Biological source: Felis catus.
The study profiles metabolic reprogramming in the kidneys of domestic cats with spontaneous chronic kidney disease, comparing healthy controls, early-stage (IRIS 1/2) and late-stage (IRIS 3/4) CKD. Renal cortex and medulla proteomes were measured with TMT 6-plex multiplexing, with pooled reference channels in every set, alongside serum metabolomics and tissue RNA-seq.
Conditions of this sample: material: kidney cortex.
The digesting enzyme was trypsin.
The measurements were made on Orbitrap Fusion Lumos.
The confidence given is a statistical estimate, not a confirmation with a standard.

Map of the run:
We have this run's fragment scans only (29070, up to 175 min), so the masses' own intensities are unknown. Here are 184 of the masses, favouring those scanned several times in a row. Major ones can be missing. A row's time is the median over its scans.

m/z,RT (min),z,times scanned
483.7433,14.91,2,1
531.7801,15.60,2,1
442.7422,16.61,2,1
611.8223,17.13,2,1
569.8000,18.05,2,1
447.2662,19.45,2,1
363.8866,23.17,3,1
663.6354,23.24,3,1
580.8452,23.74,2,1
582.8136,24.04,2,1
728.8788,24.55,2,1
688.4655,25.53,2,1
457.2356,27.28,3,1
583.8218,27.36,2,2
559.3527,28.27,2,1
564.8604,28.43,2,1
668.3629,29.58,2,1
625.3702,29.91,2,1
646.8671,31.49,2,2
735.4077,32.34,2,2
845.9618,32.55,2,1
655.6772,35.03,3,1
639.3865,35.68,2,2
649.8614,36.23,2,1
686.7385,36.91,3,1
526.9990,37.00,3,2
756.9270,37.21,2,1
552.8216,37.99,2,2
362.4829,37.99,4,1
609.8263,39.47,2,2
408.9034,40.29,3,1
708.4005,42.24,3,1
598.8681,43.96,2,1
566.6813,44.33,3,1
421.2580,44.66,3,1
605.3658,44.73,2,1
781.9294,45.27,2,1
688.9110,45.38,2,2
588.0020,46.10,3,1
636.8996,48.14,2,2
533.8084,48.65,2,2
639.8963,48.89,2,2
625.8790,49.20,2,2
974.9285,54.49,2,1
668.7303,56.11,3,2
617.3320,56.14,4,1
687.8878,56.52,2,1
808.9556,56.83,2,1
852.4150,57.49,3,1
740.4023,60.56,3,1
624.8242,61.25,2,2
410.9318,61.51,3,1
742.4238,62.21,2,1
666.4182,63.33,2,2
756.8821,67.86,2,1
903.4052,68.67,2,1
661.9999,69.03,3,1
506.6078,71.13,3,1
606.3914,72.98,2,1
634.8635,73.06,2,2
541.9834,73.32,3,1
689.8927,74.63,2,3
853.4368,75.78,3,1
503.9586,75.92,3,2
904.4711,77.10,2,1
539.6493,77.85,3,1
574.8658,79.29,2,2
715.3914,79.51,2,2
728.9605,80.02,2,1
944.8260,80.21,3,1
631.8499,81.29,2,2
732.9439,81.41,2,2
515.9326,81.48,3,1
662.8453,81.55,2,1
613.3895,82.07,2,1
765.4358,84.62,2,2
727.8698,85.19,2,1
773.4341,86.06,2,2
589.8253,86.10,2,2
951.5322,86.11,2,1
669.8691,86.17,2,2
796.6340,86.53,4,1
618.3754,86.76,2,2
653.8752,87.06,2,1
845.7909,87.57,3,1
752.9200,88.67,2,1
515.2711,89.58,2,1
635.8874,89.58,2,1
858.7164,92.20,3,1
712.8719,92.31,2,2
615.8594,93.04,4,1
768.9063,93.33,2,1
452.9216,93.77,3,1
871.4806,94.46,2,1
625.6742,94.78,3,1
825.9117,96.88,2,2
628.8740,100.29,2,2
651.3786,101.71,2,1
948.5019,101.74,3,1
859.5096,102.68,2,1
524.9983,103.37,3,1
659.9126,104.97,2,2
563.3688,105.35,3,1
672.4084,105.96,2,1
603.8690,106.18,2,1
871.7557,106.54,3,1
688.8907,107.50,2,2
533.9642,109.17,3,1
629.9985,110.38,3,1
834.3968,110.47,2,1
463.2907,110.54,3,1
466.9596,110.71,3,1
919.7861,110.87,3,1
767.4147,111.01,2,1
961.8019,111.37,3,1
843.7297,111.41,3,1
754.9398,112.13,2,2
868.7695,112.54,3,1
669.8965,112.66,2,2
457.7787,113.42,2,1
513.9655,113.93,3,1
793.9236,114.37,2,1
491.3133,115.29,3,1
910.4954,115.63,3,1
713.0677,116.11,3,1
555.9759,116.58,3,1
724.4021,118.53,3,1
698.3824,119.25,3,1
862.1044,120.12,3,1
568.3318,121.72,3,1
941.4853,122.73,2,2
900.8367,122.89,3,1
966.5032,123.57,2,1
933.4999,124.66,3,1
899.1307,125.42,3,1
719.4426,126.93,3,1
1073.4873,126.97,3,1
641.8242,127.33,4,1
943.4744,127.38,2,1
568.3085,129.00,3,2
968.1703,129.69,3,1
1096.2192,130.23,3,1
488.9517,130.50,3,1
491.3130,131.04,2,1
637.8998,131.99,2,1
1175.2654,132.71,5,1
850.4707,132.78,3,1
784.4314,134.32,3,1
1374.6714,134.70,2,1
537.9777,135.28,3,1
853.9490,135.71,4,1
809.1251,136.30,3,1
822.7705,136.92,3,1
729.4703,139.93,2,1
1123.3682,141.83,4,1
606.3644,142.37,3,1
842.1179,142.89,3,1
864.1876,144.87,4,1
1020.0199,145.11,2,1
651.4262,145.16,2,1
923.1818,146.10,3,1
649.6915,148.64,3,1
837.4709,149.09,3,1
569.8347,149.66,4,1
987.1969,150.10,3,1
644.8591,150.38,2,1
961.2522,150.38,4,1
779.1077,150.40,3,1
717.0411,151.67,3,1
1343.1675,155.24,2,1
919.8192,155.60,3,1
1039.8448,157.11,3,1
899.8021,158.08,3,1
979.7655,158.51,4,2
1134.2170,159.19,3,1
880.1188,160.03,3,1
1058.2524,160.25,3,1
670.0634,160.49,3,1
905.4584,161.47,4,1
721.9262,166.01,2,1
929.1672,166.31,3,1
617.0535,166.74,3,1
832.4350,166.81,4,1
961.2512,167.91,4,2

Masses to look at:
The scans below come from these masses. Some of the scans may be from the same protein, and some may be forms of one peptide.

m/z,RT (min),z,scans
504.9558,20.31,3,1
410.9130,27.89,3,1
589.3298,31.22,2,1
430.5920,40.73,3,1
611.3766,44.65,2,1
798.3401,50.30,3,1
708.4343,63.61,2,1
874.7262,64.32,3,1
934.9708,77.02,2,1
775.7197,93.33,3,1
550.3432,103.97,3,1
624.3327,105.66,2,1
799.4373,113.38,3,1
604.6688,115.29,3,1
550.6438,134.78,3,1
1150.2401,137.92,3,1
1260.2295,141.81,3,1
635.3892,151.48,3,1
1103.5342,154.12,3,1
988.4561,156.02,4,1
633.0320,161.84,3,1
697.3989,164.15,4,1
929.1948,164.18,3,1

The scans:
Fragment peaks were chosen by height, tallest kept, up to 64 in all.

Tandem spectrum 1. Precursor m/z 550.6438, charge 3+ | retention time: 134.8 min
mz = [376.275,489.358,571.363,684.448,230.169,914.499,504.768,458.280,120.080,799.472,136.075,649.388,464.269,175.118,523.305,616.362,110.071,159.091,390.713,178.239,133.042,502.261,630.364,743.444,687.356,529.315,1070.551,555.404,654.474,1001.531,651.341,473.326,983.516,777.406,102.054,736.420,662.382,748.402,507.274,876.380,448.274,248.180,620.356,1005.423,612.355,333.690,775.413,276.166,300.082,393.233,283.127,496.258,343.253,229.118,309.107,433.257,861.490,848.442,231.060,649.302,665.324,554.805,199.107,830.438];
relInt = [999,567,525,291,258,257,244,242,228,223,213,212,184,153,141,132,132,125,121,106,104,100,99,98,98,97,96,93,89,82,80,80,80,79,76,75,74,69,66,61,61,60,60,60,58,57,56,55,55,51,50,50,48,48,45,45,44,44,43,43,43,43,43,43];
Fragment annotation: 133.04 imm. C(cam), 229.12 internal-DL, 230.17 cleaved tag, 231.06 internal-DD, 343.25 b_1, 376.28 y_1, 458.28 b_2, 489.36 y_2, 571.36 b_3, 649.39 y_3, 684.45 b_4, 736.42 y_4, 799.47 b_5, 914.50 b_6, 983.52 b_7-H2O, 1001.53 b_7
Rank 1: [TMT6plex]-IDLLDDSC[Carbamidomethyl]IK[TMT6plex] (confidence 99%)

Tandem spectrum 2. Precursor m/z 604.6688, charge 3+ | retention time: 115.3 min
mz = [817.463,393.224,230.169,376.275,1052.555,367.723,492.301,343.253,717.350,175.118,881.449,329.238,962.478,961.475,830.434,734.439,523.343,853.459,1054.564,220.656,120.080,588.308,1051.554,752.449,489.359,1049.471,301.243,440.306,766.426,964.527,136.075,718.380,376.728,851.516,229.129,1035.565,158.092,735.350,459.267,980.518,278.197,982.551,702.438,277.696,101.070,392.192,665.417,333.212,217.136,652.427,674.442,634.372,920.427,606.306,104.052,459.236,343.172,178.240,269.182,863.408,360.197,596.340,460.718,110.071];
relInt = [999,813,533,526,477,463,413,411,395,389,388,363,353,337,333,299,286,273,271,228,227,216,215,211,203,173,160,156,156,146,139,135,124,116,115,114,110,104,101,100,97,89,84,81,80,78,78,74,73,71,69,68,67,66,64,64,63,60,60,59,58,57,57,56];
Fragment annotation: 101.07 imm. Q, 104.05 imm. M, 158.09 y_1-NH3, 175.12 y_1, 229.13 y_2-NH3, 230.17 cleaved tag, 343.17 y_3-NH3, 343.25 b_1, 360.20 y_3, 440.31 b_2, 459.27 y_4, 588.31 y_5, 665.42 b_4, 717.35 y_6, 734.44 b_5-H2O, 752.45 b_5, 830.43 y_7, 851.52 b_6, 961.48 y_8, 962.48 y_8 13C, 982.55 b_7
Rank 1: [TMT6plex]-LPPQSVMIEEVNAR (confidence 99%)

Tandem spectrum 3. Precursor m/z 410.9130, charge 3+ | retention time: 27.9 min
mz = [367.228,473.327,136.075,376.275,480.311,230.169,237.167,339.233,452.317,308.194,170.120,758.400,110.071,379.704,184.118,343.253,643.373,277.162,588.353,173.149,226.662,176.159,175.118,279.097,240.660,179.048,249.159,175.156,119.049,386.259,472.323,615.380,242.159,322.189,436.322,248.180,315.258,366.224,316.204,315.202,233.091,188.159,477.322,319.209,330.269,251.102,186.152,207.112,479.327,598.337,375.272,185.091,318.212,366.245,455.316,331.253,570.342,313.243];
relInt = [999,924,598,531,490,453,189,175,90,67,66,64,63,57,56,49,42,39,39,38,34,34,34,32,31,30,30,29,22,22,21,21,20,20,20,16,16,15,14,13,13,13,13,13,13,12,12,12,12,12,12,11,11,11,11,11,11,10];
Fragment annotation: none
Rank 1: no peptide assigned

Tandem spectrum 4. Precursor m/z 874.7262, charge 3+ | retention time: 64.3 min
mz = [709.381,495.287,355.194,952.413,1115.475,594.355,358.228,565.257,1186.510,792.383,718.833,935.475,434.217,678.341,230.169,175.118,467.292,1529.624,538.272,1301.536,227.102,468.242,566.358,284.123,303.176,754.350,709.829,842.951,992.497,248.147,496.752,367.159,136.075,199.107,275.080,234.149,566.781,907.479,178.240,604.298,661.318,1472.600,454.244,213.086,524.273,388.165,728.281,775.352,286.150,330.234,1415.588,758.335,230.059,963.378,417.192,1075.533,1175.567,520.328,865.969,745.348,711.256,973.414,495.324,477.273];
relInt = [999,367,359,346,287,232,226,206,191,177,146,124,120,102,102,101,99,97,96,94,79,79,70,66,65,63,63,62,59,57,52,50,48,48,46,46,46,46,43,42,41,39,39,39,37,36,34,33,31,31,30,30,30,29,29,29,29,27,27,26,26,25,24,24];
Fragment annotation: 136.08 imm. Y, 175.12 y_1, 199.11 internal-PE-CO, 213.09 internal-DP, 227.10 internal-PE, 230.17 cleaved tag, 248.15 b_2(2+), 275.08 internal-C[Carbamidomethyl]N, 284.12 internal-PEG, 286.15 y_2-NH3, 303.18 y_2, 330.23 a_1, 355.19 b_4(2+), 358.23 b_1, 388.17 internal-C[Carbamidomethyl]NL, 417.19 y_3-NH3, 434.22 y_3, 467.29 a_2, 468.24 b_6(2+), 477.27 b_2-H2O, 495.29 b_2, 496.75 b_7(2+), 538.27 b_8-H2O(2+), 565.26 y_4, 566.36 a_3, 566.78 b_9-H2O(2+), 594.36 b_3, 604.30 b_10(2+), 661.32 b_11(2+), 678.34 y_5, 709.38 b_4, 709.83 b_12-H2O(2+), 718.83 b_12(2+), 745.35 b_13-H2O(2+), 754.35 b_13(2+), 775.35 y_6-NH3, 792.38 y_6, 907.48 a_6, 935.48 b_6, 952.41 y_7, 992.50 b_7, 1075.53 b_8-H2O, 1115.48 y_8, 1186.51 y_9, 1301.54 y_10, 1415.59 y_11, 1472.60 y_12, 1529.62 y_13
Rank 1: [TMT6plex]-QHVDPEGTGGNDAYC[Carbamidomethyl]NLMMQR (confidence 99%)

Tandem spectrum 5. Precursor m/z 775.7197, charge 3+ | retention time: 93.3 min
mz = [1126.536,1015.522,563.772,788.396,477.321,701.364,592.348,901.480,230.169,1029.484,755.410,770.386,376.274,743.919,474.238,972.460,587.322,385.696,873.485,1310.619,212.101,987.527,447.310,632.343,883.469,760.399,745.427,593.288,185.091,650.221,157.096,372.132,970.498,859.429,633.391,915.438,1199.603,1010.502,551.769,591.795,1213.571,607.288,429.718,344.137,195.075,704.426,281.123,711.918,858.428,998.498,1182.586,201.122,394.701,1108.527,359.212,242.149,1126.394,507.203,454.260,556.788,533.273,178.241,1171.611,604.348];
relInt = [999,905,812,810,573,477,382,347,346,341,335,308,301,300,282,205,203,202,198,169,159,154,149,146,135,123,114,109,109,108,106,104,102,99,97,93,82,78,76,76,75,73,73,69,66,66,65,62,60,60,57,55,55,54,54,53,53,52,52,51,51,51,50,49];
Fragment annotation: 157.10 internal-PS-CO, 185.09 internal-PS, 201.12 internal-SL, 212.10 internal-NP, 230.17 cleaved tag, 359.21 b_1, 372.13 internal-PGGC[Carbamidomethyl], 376.27 y_1, 474.24 b_2, 477.32 y_2, 563.77 y_8(2+), 587.32 b_3, 592.35 y_3, 607.29 y_9(2+), 650.22 internal-PGGC[Carbamidomethyl]YD, 701.36 b_4, 755.41 y_4, 760.40 a_5, 770.39 b_5-H2O, 788.40 b_5, 873.49 a_6, 883.47 b_6-H2O, 901.48 b_6, 915.44 y_5, 972.46 y_6, 987.53 a_7, 998.50 b_7-NH3, 1015.52 b_7, 1029.48 y_7, 1108.53 y_8-H2O, 1126.54 y_8, 1171.61 a_9, 1182.59 b_9-NH3, 1199.60 b_9, 1213.57 y_9, 1310.62 y_10
Rank 1: [TMT6plex]-EDLNSLNPSPGGC[Carbamidomethyl]YDTK[TMT6plex] (confidence 99%)

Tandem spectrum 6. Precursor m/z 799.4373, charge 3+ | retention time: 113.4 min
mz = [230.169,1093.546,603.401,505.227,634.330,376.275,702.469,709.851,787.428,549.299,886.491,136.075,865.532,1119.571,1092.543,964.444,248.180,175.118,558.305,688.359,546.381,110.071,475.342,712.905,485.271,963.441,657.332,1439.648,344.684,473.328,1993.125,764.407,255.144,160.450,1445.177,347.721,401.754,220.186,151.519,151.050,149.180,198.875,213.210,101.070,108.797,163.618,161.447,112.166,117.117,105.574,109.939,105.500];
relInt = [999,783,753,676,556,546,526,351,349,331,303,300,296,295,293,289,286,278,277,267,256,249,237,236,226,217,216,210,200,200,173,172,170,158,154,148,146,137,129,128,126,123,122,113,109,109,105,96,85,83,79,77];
Fragment annotation: 101.07 imm. Q, 110.07 imm. H, 136.08 imm. Y, 230.17 cleaved tag, 344.68 b_4(2+), 376.28 y_1, 475.34 y_2, 485.27 b_7-H2O(2+), 546.38 y_3, 549.30 b_8-H2O(2+), 558.31 b_8(2+), 603.40 y_4, 688.36 b_4, 702.47 y_5, 709.85 b_11(2+), 787.43 b_5, 865.53 y_6, 886.49 b_6
Rank 1: [TMT6plex]-HTGYVVTQMDGLYVGAVK[TMT6plex] (confidence 99%)

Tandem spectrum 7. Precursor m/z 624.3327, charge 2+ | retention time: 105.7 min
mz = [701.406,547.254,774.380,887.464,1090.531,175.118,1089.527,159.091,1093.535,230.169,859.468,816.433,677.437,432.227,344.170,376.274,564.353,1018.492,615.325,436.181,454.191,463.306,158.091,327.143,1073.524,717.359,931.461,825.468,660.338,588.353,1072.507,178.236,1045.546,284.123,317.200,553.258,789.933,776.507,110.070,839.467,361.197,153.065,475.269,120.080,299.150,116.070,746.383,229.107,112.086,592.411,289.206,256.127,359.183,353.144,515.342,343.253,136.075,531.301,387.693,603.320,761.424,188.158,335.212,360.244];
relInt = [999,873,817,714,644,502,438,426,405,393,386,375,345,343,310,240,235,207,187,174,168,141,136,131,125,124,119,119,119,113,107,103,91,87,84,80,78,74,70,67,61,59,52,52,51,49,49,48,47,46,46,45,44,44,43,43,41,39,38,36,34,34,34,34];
Fragment annotation: 112.09 imm. R-NH3, 158.09 y_1-NH3, 159.09 imm. W, 175.12 y_1, 230.17 cleaved tag, 289.21 a_1, 317.20 b_1, 344.17 y_2-NH3, 361.20 y_2, 432.23 b_2, 531.30 y_4, 547.25 b_3, 615.33 parent-H2O(2+), 660.34 b_4, 701.41 y_6, 717.36 b_5, 746.38 a_6, 774.38 b_6, 816.43 y_7, 859.47 a_7, 887.46 b_7, 931.46 y_8
Rank 1: [TMT6plex]-SDDLGGLWR (confidence 99%)

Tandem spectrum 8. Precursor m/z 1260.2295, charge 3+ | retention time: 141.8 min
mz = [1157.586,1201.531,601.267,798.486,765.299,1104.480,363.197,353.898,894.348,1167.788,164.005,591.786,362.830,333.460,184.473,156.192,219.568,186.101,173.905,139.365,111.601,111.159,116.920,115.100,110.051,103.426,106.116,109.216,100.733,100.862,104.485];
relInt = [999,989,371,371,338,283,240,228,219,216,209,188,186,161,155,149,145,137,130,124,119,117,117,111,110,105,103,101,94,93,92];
Fragment annotation: 363.20 y_3, 601.27 y_11(2+), 765.30 y_7, 798.49 b_6, 894.35 y_8, 1104.48 y_10, 1157.59 b_9, 1201.53 y_11
Rank 1: [TMT6plex]-LGLGIDEDDPTADDSSAAVTEEM[Oxidation]PPLEGDDDTSR (confidence 60%)

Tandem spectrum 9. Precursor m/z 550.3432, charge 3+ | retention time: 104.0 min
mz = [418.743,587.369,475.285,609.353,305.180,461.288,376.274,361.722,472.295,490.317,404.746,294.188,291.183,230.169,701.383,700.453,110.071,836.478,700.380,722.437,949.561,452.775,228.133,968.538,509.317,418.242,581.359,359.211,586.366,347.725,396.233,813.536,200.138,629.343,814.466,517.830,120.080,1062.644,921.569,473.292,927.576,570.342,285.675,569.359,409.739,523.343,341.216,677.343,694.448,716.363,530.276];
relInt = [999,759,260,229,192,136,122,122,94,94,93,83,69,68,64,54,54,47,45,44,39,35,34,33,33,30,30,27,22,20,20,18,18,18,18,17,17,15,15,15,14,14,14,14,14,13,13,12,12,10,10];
Fragment annotation: 110.07 imm. H, 200.14 internal-IN-CO, 228.13 internal-IN, 230.17 cleaved tag, 285.68 y_3-NH3(2+), 294.19 y_3(2+), 305.18 b_3(2+), 341.22 internal-INL, 359.21 b_1, 361.72 b_4(2+), 376.27 y_1, 409.74 b_5-H2O(2+), 418.74 b_5(2+), 472.30 b_2, 473.29 y_2-NH3, 475.29 b_6(2+), 490.32 y_2, 569.36 y_3-H2O, 570.34 y_3-NH3, 581.36 a_3, 587.37 y_3, 609.35 b_3, 700.45 y_4, 722.44 b_4, 813.54 y_5, 836.48 b_5, 921.57 a_6, 927.58 y_6, 949.56 b_6, 1062.64 b_7
Rank 1: [TMT6plex]-ELHINLIPNK[TMT6plex] (confidence 99%)

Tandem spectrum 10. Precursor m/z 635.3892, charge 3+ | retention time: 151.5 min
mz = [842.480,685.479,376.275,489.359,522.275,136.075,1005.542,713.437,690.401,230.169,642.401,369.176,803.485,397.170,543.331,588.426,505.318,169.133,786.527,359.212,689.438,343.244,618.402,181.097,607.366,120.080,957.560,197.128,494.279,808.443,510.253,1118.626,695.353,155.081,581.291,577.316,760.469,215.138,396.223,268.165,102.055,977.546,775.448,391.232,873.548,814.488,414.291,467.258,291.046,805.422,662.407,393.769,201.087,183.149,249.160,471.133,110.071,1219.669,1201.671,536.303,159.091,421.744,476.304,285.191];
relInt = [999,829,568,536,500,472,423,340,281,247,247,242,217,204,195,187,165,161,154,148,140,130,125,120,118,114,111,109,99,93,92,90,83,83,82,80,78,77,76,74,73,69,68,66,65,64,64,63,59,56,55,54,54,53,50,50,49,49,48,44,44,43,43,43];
Fragment annotation: 102.06 imm. E, 136.08 imm. Y, 169.13 internal-PV-CO, 197.13 internal-PV, 201.09 internal-AE, 215.14 internal-LT, 230.17 cleaved tag, 343.24 y_4(2+), 376.28 y_1, 393.77 y_5(2+), 414.29 b_2, 489.36 y_2, 543.33 b_3, 588.43 y_3, 642.40 b_4, 685.48 y_4, 713.44 b_5, 786.53 y_5, 814.49 a_6, 842.48 b_6, 977.55 a_7, 1005.54 b_7, 1118.63 b_8, 1201.67 b_9-H2O, 1219.67 b_9
Rank 1: [TMT6plex]-ALEVAEYLTPVLK[TMT6plex] (confidence 99%)

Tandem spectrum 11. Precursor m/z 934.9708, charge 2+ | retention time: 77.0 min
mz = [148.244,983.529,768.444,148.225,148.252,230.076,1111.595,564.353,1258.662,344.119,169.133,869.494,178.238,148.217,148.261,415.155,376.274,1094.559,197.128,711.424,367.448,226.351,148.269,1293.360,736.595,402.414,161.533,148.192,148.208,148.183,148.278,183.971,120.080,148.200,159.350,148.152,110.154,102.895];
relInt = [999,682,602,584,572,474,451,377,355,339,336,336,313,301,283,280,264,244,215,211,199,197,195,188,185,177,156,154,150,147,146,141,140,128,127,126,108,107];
Fragment annotation: 120.08 imm. F, 169.13 internal-PV-CO, 197.13 internal-PV, 230.08 b_2, 344.12 b_3, 376.27 y_1, 415.16 b_4, 564.35 y_3, 711.42 y_4, 768.44 y_5, 869.49 y_6, 983.53 y_7, 1094.56 y_8-NH3, 1111.60 y_8, 1258.66 y_9
Rank 1: NDNAPVFQNTGFSTK[TMT6plex] (confidence 99%)

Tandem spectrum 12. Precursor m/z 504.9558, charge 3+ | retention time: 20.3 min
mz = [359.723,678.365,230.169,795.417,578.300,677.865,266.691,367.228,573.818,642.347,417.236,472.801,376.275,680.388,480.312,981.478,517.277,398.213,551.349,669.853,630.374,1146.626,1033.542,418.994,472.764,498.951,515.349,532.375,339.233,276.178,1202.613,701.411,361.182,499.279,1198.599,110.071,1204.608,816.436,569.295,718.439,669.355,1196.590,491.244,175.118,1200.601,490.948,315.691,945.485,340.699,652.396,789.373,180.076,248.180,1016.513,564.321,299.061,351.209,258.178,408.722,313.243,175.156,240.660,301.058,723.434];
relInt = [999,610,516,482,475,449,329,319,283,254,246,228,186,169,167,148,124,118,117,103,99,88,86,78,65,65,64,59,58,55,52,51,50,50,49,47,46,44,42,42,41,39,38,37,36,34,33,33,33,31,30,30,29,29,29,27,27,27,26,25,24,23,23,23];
Fragment annotation: 110.07 imm. H, 230.17 cleaved tag, 240.66 b_2(2+), 258.18 y_2-NH3(2+), 266.69 y_2(2+), 276.18 b_3(2+), 315.69 y_3-NH3(2+), 339.23 a_1, 340.70 b_4(2+), 351.21 y_4-NH3(2+), 359.72 y_4(2+), 367.23 b_1, 376.28 y_1, 398.21 b_5(2+), 408.72 y_5-NH3(2+), 417.24 y_5(2+), 480.31 b_2, 491.24 b_7(2+), 498.95 parent-H2O(3+), 499.28 parent-NH3(3+), 515.35 y_2-NH3, 517.28 y_7(2+), 532.38 y_2, 551.35 b_3, 569.30 b_8(2+), 573.82 y_8(2+), 630.37 y_3-NH3, 652.40 a_4, 680.39 b_4, 701.41 y_4-NH3, 718.44 y_4, 795.42 b_5, 816.44 y_5-NH3, 945.49 y_6-NH3, 981.48 b_7, 1016.51 y_7-NH3, 1033.54 y_7, 1146.63 y_8
Rank 1: [TMT6plex]-HIAEDADRK[TMT6plex] (confidence 99%)

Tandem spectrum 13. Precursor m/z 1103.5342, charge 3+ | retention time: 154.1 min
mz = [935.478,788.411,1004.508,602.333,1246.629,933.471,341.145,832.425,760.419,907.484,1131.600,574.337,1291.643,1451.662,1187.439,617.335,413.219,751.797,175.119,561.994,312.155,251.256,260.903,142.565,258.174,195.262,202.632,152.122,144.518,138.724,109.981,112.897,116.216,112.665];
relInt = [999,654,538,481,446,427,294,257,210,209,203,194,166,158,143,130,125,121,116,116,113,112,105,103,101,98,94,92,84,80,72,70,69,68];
Fragment annotation: 175.12 y_1, 312.16 internal-PVD, 341.15 internal-DPGA, 574.34 a_4, 602.33 b_4, 617.34 y_6, 760.42 a_5, 788.41 b_5, 832.43 y_9, 907.48 a_6, 933.47 y_10, 935.48 b_6, 1004.51 y_11, 1131.60 b_8, 1246.63 b_9, 1291.64 y_14, 1451.66 y_15
Rank 1: [TMT6plex]-DSGLWFPVDPGADASLC[Carbamidomethyl]GMVATGASGTNAVR (confidence 90%)

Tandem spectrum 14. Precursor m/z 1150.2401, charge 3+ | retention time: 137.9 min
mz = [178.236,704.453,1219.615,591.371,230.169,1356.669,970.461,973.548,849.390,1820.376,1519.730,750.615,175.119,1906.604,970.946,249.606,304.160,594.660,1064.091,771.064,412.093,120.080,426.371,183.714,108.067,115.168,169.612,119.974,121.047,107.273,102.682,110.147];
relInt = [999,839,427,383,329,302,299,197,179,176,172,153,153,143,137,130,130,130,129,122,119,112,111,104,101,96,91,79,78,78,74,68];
Fragment annotation: 120.08 imm. F, 175.12 y_1, 230.17 cleaved tag, 304.16 y_2, 591.37 b_3, 704.45 b_4, 849.39 y_7, 970.46 y_17(2+), 973.55 b_7, 1219.62 y_11, 1356.67 y_12, 1519.73 y_13
Rank 1: [TMT6plex]-IFTLPGDC[Carbamidomethyl]LVYPAHDYHGLTVSTVEEER picked at isotope +1 (confidence 90%)

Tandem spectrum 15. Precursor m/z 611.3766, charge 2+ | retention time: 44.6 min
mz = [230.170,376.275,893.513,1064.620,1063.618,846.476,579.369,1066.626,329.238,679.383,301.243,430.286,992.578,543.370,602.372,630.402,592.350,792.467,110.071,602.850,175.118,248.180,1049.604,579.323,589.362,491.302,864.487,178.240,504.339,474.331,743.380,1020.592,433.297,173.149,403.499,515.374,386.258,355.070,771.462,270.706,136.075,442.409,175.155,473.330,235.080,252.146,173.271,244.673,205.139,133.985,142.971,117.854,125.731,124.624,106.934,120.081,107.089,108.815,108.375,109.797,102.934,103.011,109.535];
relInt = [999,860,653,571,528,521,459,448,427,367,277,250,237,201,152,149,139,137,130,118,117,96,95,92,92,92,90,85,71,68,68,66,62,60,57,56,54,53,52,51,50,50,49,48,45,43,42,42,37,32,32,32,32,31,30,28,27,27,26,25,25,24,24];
Fragment annotation: 230.17 cleaved tag, 301.24 a_1, 329.24 b_1, 376.28 y_1, 430.29 b_2, 491.30 y_2, 515.37 a_3, 543.37 b_3, 592.35 y_3, 602.37 parent-H2O(2+), 630.40 b_4, 679.38 y_4, 792.47 y_5, 846.48 b_6, 893.51 y_6
Rank 1: [TMT6plex]-VTLSTDK[TMT6plex] (confidence 99%)

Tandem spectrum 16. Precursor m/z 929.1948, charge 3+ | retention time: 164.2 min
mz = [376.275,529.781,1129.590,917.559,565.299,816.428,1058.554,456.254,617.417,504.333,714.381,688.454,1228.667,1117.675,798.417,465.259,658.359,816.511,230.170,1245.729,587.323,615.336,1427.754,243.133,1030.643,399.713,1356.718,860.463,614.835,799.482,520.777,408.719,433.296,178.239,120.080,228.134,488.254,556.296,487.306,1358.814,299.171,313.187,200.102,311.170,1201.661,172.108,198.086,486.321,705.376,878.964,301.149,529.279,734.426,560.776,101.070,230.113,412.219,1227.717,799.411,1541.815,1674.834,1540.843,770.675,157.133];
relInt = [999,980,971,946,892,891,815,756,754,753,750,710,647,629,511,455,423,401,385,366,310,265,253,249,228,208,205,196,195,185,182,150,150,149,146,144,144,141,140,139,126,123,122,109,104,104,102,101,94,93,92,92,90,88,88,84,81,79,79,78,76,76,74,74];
Fragment annotation: 101.07 imm. Q, 172.11 internal-QA-CO, 200.10 internal-QA, 228.13 internal-VQ, 230.11 internal-TQ, 230.17 cleaved tag, 243.13 internal-LE, 299.17 internal-AVQ, 301.15 internal-TQA, 313.19 internal-QAI, 376.28 y_1, 486.32 y_2-H2O, 487.31 y_2-NH3, 488.25 b_2, 504.33 y_2, 587.32 b_3, 617.42 y_3, 658.36 b_4, 688.45 y_4, 798.42 b_6-H2O, 799.48 y_5-NH3, 816.43 b_6, 816.51 y_5, 917.56 y_6, 1030.64 y_7, 1058.55 b_8, 1117.68 y_8, 1129.59 b_9, 1227.72 y_9-H2O, 1228.67 b_10, 1245.73 y_9, 1356.72 b_11, 1358.81 y_10, 1427.75 b_12, 1540.84 b_13
Rank 1: [TMT6plex]-EEVAGTLEAVQAIQSITQALQK[TMT6plex] (confidence 99%)

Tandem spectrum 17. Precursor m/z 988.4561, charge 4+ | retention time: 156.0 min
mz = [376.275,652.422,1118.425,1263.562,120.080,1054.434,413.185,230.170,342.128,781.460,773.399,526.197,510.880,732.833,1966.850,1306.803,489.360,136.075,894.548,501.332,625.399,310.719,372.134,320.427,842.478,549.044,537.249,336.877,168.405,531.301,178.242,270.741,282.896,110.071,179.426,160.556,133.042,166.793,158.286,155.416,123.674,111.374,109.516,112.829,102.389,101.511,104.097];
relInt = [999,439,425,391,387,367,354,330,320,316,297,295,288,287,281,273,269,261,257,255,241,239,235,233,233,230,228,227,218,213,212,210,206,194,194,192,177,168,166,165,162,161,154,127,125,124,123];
Fragment annotation: 120.08 imm. F, 133.04 imm. C(cam), 136.08 imm. Y, 230.17 cleaved tag, 342.13 internal-PED, 372.13 internal-C[Carbamidomethyl]PN, 376.28 y_1, 489.36 y_2, 652.42 y_3, 781.46 y_4, 894.55 y_5, 1054.43 b_7-CH4SO, 1118.43 b_7
Rank 1: [TMT6plex]-EM[Oxidation]SC[Carbamidomethyl]YSDFPFPEDC[Carbamidomethyl]PNYVPNSQFLEYLK[TMT6plex] (confidence 60%)

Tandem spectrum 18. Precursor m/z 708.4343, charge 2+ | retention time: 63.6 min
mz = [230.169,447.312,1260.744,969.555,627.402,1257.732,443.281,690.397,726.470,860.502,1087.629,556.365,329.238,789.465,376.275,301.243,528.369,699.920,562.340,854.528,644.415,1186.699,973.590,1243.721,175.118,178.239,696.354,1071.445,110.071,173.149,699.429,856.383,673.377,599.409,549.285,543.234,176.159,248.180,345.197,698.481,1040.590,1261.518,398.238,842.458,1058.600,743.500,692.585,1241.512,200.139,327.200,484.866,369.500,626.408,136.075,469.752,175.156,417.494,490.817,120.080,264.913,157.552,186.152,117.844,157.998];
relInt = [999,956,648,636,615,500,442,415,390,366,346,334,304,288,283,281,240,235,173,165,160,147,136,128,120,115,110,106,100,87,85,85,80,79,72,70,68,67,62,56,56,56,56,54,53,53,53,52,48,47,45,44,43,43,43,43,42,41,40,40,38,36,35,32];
Fragment annotation: 230.17 cleaved tag, 376.28 y_1, 443.28 b_2, 447.31 y_2, 528.37 a_3, 556.37 b_3, 699.43 parent-H2O(2+), 699.92 parent-NH3(2+), 860.50 y_6, 969.56 b_7, 973.59 y_7, 1040.59 b_8
Rank 1: [TMT6plex]-NVLIDANAK[TMT6plex] (confidence 15%) / [TMT6plex]-VNLIDANAK[TMT6plex] (confidence 10%)

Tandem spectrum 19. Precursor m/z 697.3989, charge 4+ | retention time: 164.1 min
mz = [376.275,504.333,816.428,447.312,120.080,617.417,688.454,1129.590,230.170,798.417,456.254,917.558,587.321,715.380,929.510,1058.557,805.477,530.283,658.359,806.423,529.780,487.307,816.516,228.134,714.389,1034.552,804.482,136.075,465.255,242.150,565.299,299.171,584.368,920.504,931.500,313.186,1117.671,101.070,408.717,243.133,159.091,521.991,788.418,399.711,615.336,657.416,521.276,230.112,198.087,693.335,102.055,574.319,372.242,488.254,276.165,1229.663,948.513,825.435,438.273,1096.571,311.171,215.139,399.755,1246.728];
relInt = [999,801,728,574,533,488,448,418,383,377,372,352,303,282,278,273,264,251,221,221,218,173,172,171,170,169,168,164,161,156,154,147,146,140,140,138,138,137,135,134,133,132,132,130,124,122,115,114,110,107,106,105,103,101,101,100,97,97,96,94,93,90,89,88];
Fragment annotation: 101.07 imm. Q, 102.06 imm. E, 215.14 internal-TL, 228.13 internal-VQ, 230.11 internal-TQ, 230.17 cleaved tag, 242.15 internal-IQ, 243.13 internal-LE, 299.17 internal-AVQ, 313.19 internal-QAI, 376.28 y_1, 487.31 y_2-NH3, 488.25 b_2, 504.33 y_2, 587.32 b_3, 617.42 y_3, 658.36 b_4, 688.45 y_4, 715.38 b_5, 798.42 b_6-H2O, 816.43 b_6, 816.52 y_5, 917.56 y_6, 929.51 b_7, 1058.56 b_8, 1117.67 y_8, 1129.59 b_9
Rank 1: [TMT6plex]-EEVAGTLEAVQAIQSITQALQK[TMT6plex] picked at isotope +1 (confidence 99%)

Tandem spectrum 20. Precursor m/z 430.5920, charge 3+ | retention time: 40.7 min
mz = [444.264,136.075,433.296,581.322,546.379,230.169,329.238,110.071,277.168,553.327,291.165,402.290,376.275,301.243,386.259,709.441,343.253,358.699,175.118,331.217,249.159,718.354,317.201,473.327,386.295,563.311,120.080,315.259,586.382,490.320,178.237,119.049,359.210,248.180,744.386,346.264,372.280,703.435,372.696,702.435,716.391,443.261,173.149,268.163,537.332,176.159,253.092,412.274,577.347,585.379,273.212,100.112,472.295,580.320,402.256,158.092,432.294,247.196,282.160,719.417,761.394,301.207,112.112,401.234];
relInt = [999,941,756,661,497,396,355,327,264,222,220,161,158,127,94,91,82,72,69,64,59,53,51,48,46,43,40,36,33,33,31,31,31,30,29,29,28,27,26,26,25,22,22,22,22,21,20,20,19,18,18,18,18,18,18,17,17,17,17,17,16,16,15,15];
Fragment annotation: 110.07 imm. H, 136.08 imm. Y, 230.17 cleaved tag, 253.09 internal-DH, 282.16 b_3-H2O(2+), 291.17 b_3(2+), 301.24 a_1, 329.24 b_1, 372.70 b_4(2+), 376.28 y_1, 433.30 y_2, 444.26 b_2, 546.38 y_3, 553.33 a_3, 563.31 b_3-H2O, 581.32 b_3, 709.44 y_4, 716.39 a_4, 744.39 b_4
Rank 1: [TMT6plex]-VDHYLGK[TMT6plex] (confidence 99%)

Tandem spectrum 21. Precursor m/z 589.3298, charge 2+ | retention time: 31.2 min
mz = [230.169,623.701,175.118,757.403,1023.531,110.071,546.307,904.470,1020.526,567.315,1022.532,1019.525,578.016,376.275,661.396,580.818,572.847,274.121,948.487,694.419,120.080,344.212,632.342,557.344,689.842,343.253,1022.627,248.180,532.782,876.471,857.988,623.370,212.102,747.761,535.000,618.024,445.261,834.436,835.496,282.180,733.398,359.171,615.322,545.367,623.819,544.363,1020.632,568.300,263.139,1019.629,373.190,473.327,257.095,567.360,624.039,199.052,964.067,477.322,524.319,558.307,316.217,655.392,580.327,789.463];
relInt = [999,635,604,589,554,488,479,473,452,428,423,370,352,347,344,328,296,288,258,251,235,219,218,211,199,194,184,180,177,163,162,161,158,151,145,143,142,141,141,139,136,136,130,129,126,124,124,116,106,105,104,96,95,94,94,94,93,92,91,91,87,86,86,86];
Fragment annotation: 120.08 imm. F, 175.12 y_1, 230.17 cleaved tag, 316.22 a_1, 344.21 b_1, 359.17 internal-PNF, 445.26 b_2, 546.31 b_3, 580.33 parent-H2O(2+), 580.82 parent-NH3(2+), 615.32 y_5-NH3, 733.40 y_6, 757.40 b_5, 834.44 y_7, 876.47 a_6, 904.47 b_6
Rank 1: [TMT6plex]-NTTPNFVR (confidence 99%)

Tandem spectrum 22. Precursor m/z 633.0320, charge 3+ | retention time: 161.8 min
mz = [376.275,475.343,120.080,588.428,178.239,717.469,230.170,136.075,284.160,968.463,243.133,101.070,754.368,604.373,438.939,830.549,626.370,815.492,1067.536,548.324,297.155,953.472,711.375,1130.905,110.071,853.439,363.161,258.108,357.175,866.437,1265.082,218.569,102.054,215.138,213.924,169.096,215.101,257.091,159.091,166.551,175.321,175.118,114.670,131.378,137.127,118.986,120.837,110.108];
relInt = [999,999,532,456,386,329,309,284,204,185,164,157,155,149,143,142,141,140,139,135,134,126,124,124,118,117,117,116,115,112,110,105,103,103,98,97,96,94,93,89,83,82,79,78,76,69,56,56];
Fragment annotation: 101.07 imm. Q, 102.05 imm. E, 169.10 internal-PA, 215.10 b_2, 215.14 internal-LE-CO, 230.17 cleaved tag, 243.13 internal-LE, 258.11 internal-QE, 284.16 a_3, 297.16 internal-PAQ, 357.18 internal-VQE, 376.28 y_1, 475.34 y_2, 588.43 y_3, 711.38 b_7, 717.47 y_4, 830.55 y_5, 968.46 b_9, 1067.54 b_10
Rank 1: VDPAQTVQEVLELVK[TMT6plex] (confidence 99%)

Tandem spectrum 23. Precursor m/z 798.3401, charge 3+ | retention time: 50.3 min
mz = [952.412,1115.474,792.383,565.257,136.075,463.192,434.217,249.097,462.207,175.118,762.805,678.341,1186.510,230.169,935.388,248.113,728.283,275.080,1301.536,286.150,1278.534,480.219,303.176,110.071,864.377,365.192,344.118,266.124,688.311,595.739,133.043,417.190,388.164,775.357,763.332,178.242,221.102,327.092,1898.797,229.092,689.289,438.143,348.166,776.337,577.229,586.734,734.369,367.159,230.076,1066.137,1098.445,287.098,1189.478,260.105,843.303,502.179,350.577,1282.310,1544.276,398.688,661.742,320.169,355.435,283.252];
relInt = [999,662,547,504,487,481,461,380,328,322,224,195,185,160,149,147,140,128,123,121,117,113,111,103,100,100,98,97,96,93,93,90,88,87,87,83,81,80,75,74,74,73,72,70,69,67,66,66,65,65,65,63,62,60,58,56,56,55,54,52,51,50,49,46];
Compared with scan 4, this peptide measures about 229.16 Da lighter. Shared peaks include scan 4's y_3, y_4, y_5, y_6, y_7, y_8, y_9 and y_10. Moved by the same mass: that scan's b_2 to 266.12, b_3 to 365.19, b_4 to 480.22, b_7 to 763.33.
Fragment annotation: 110.07 imm. H, 133.04 imm. C(cam), 136.08 imm. Y, 175.12 y_1, 229.09 internal-GGN, 230.08 internal-ND, 248.11 b_2-H2O, 249.10 b_2-NH3, 260.11 internal-MQ, 266.12 b_2, 275.08 internal-C[Carbamidomethyl]N, 286.15 y_2-NH3, 287.10 internal-GND, 303.18 y_2, 344.12 internal-GGND, 348.17 b_3-NH3, 365.19 b_3, 388.16 internal-C[Carbamidomethyl]NL, 417.19 y_3-NH3, 434.22 y_3, 438.14 internal-YC[Carbamidomethyl]N, 462.21 b_4-H2O, 463.19 b_4-NH3, 480.22 b_4, 565.26 y_4, 595.74 b_12-NH3(2+), 678.34 y_5, 689.29 b_6-NH3, 763.33 b_7, 775.36 y_6-NH3, 792.38 y_6, 864.38 b_8, 935.39 y_7-NH3, 952.41 y_7, 1098.45 y_8-NH3, 1115.47 y_8, 1186.51 y_9, 1189.48 b_12-H2O, 1278.53 b_13, 1301.54 y_10
Rank 1: QHVDPEGTGGNDAYC[Carbamidomethyl]NLMMQR (confidence 99%)

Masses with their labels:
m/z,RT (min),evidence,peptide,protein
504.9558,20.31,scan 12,[TMT6plex]-HIAEDADRK[TMT6plex],TPM1
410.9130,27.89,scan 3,unknown,-
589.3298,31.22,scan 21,[TMT6plex]-NTTPNFVR,MYH11
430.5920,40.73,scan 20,[TMT6plex]-VDHYLGK[TMT6plex],H6PD
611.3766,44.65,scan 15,[TMT6plex]-VTLSTDK[TMT6plex],IARS1
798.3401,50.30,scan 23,QHVDPEGTGGNDAYC[Carbamidomethyl]NLMMQR,RNASE4
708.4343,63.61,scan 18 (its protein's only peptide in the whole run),[TMT6plex]-NVLIDANAK[TMT6plex] (only a guess),"HERC2, if the peptide is right (rests on one peptide)"
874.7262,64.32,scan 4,[TMT6plex]-QHVDPEGTGGNDAYC[Carbamidomethyl]NLMMQR,RNASE4
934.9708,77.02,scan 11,NDNAPVFQNTGFSTK[TMT6plex],CDHR2
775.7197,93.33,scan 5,[TMT6plex]-EDLNSLNPSPGGC[Carbamidomethyl]YDTK[TMT6plex],PLBD1
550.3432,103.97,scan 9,[TMT6plex]-ELHINLIPNK[TMT6plex],HSP90AA1
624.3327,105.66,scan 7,[TMT6plex]-SDDLGGLWR,FMO1
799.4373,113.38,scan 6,[TMT6plex]-HTGYVVTQMDGLYVGAVK[TMT6plex],PLBD1
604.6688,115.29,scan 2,[TMT6plex]-LPPQSVMIEEVNAR,FMO1
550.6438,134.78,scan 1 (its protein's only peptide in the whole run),[TMT6plex]-IDLLDDSC[Carbamidomethyl]IK[TMT6plex],RAB23 (rests on one peptide)
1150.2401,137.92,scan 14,[TMT6plex]-IFTLPGDC[Carbamidomethyl]LVYPAHDYHGLTVSTVEEER picked at isotope +1,ETHE1
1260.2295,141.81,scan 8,[TMT6plex]-LGLGIDEDDPTADDSSAAVTEEM[Oxidation]PPLEGDDDTSR (uncertain),"HSP90AA1, if the peptide is right"
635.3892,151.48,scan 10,[TMT6plex]-ALEVAEYLTPVLK[TMT6plex],ATG3
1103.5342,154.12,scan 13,[TMT6plex]-DSGLWFPVDPGADASLC[Carbamidomethyl]GMVATGASGTNAVR,LDHD
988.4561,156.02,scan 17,[TMT6plex]-EM[Oxidation]SC[Carbamidomethyl]YSDFPFPEDC[Carbamidomethyl]PNYVPNSQFLEYLK[TMT6plex] (uncertain),"FMO1, if the peptide is right"
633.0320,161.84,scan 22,VDPAQTVQEVLELVK[TMT6plex],PM20D1
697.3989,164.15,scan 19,[TMT6plex]-EEVAGTLEAVQAIQSITQALQK[TMT6plex] picked at isotope +1,FCHO2
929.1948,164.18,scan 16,[TMT6plex]-EEVAGTLEAVQAIQSITQALQK[TMT6plex],FCHO2

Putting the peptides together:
- Scans 2 and 7: 2 peptides of Dimethylaniline monooxygenase [N-oxide-forming] (FMO1, A0ABI7WAA9). These scans cover residues 34-42 and 399-412 of its 532 residues. Scan 17 may belong here too.
- Scans 5 and 6: 2 peptides of Phospholipase B-like (PLBD1, A0ABI7ZFE1). These scans cover residues 179-196 and 495-511 of its 571 residues.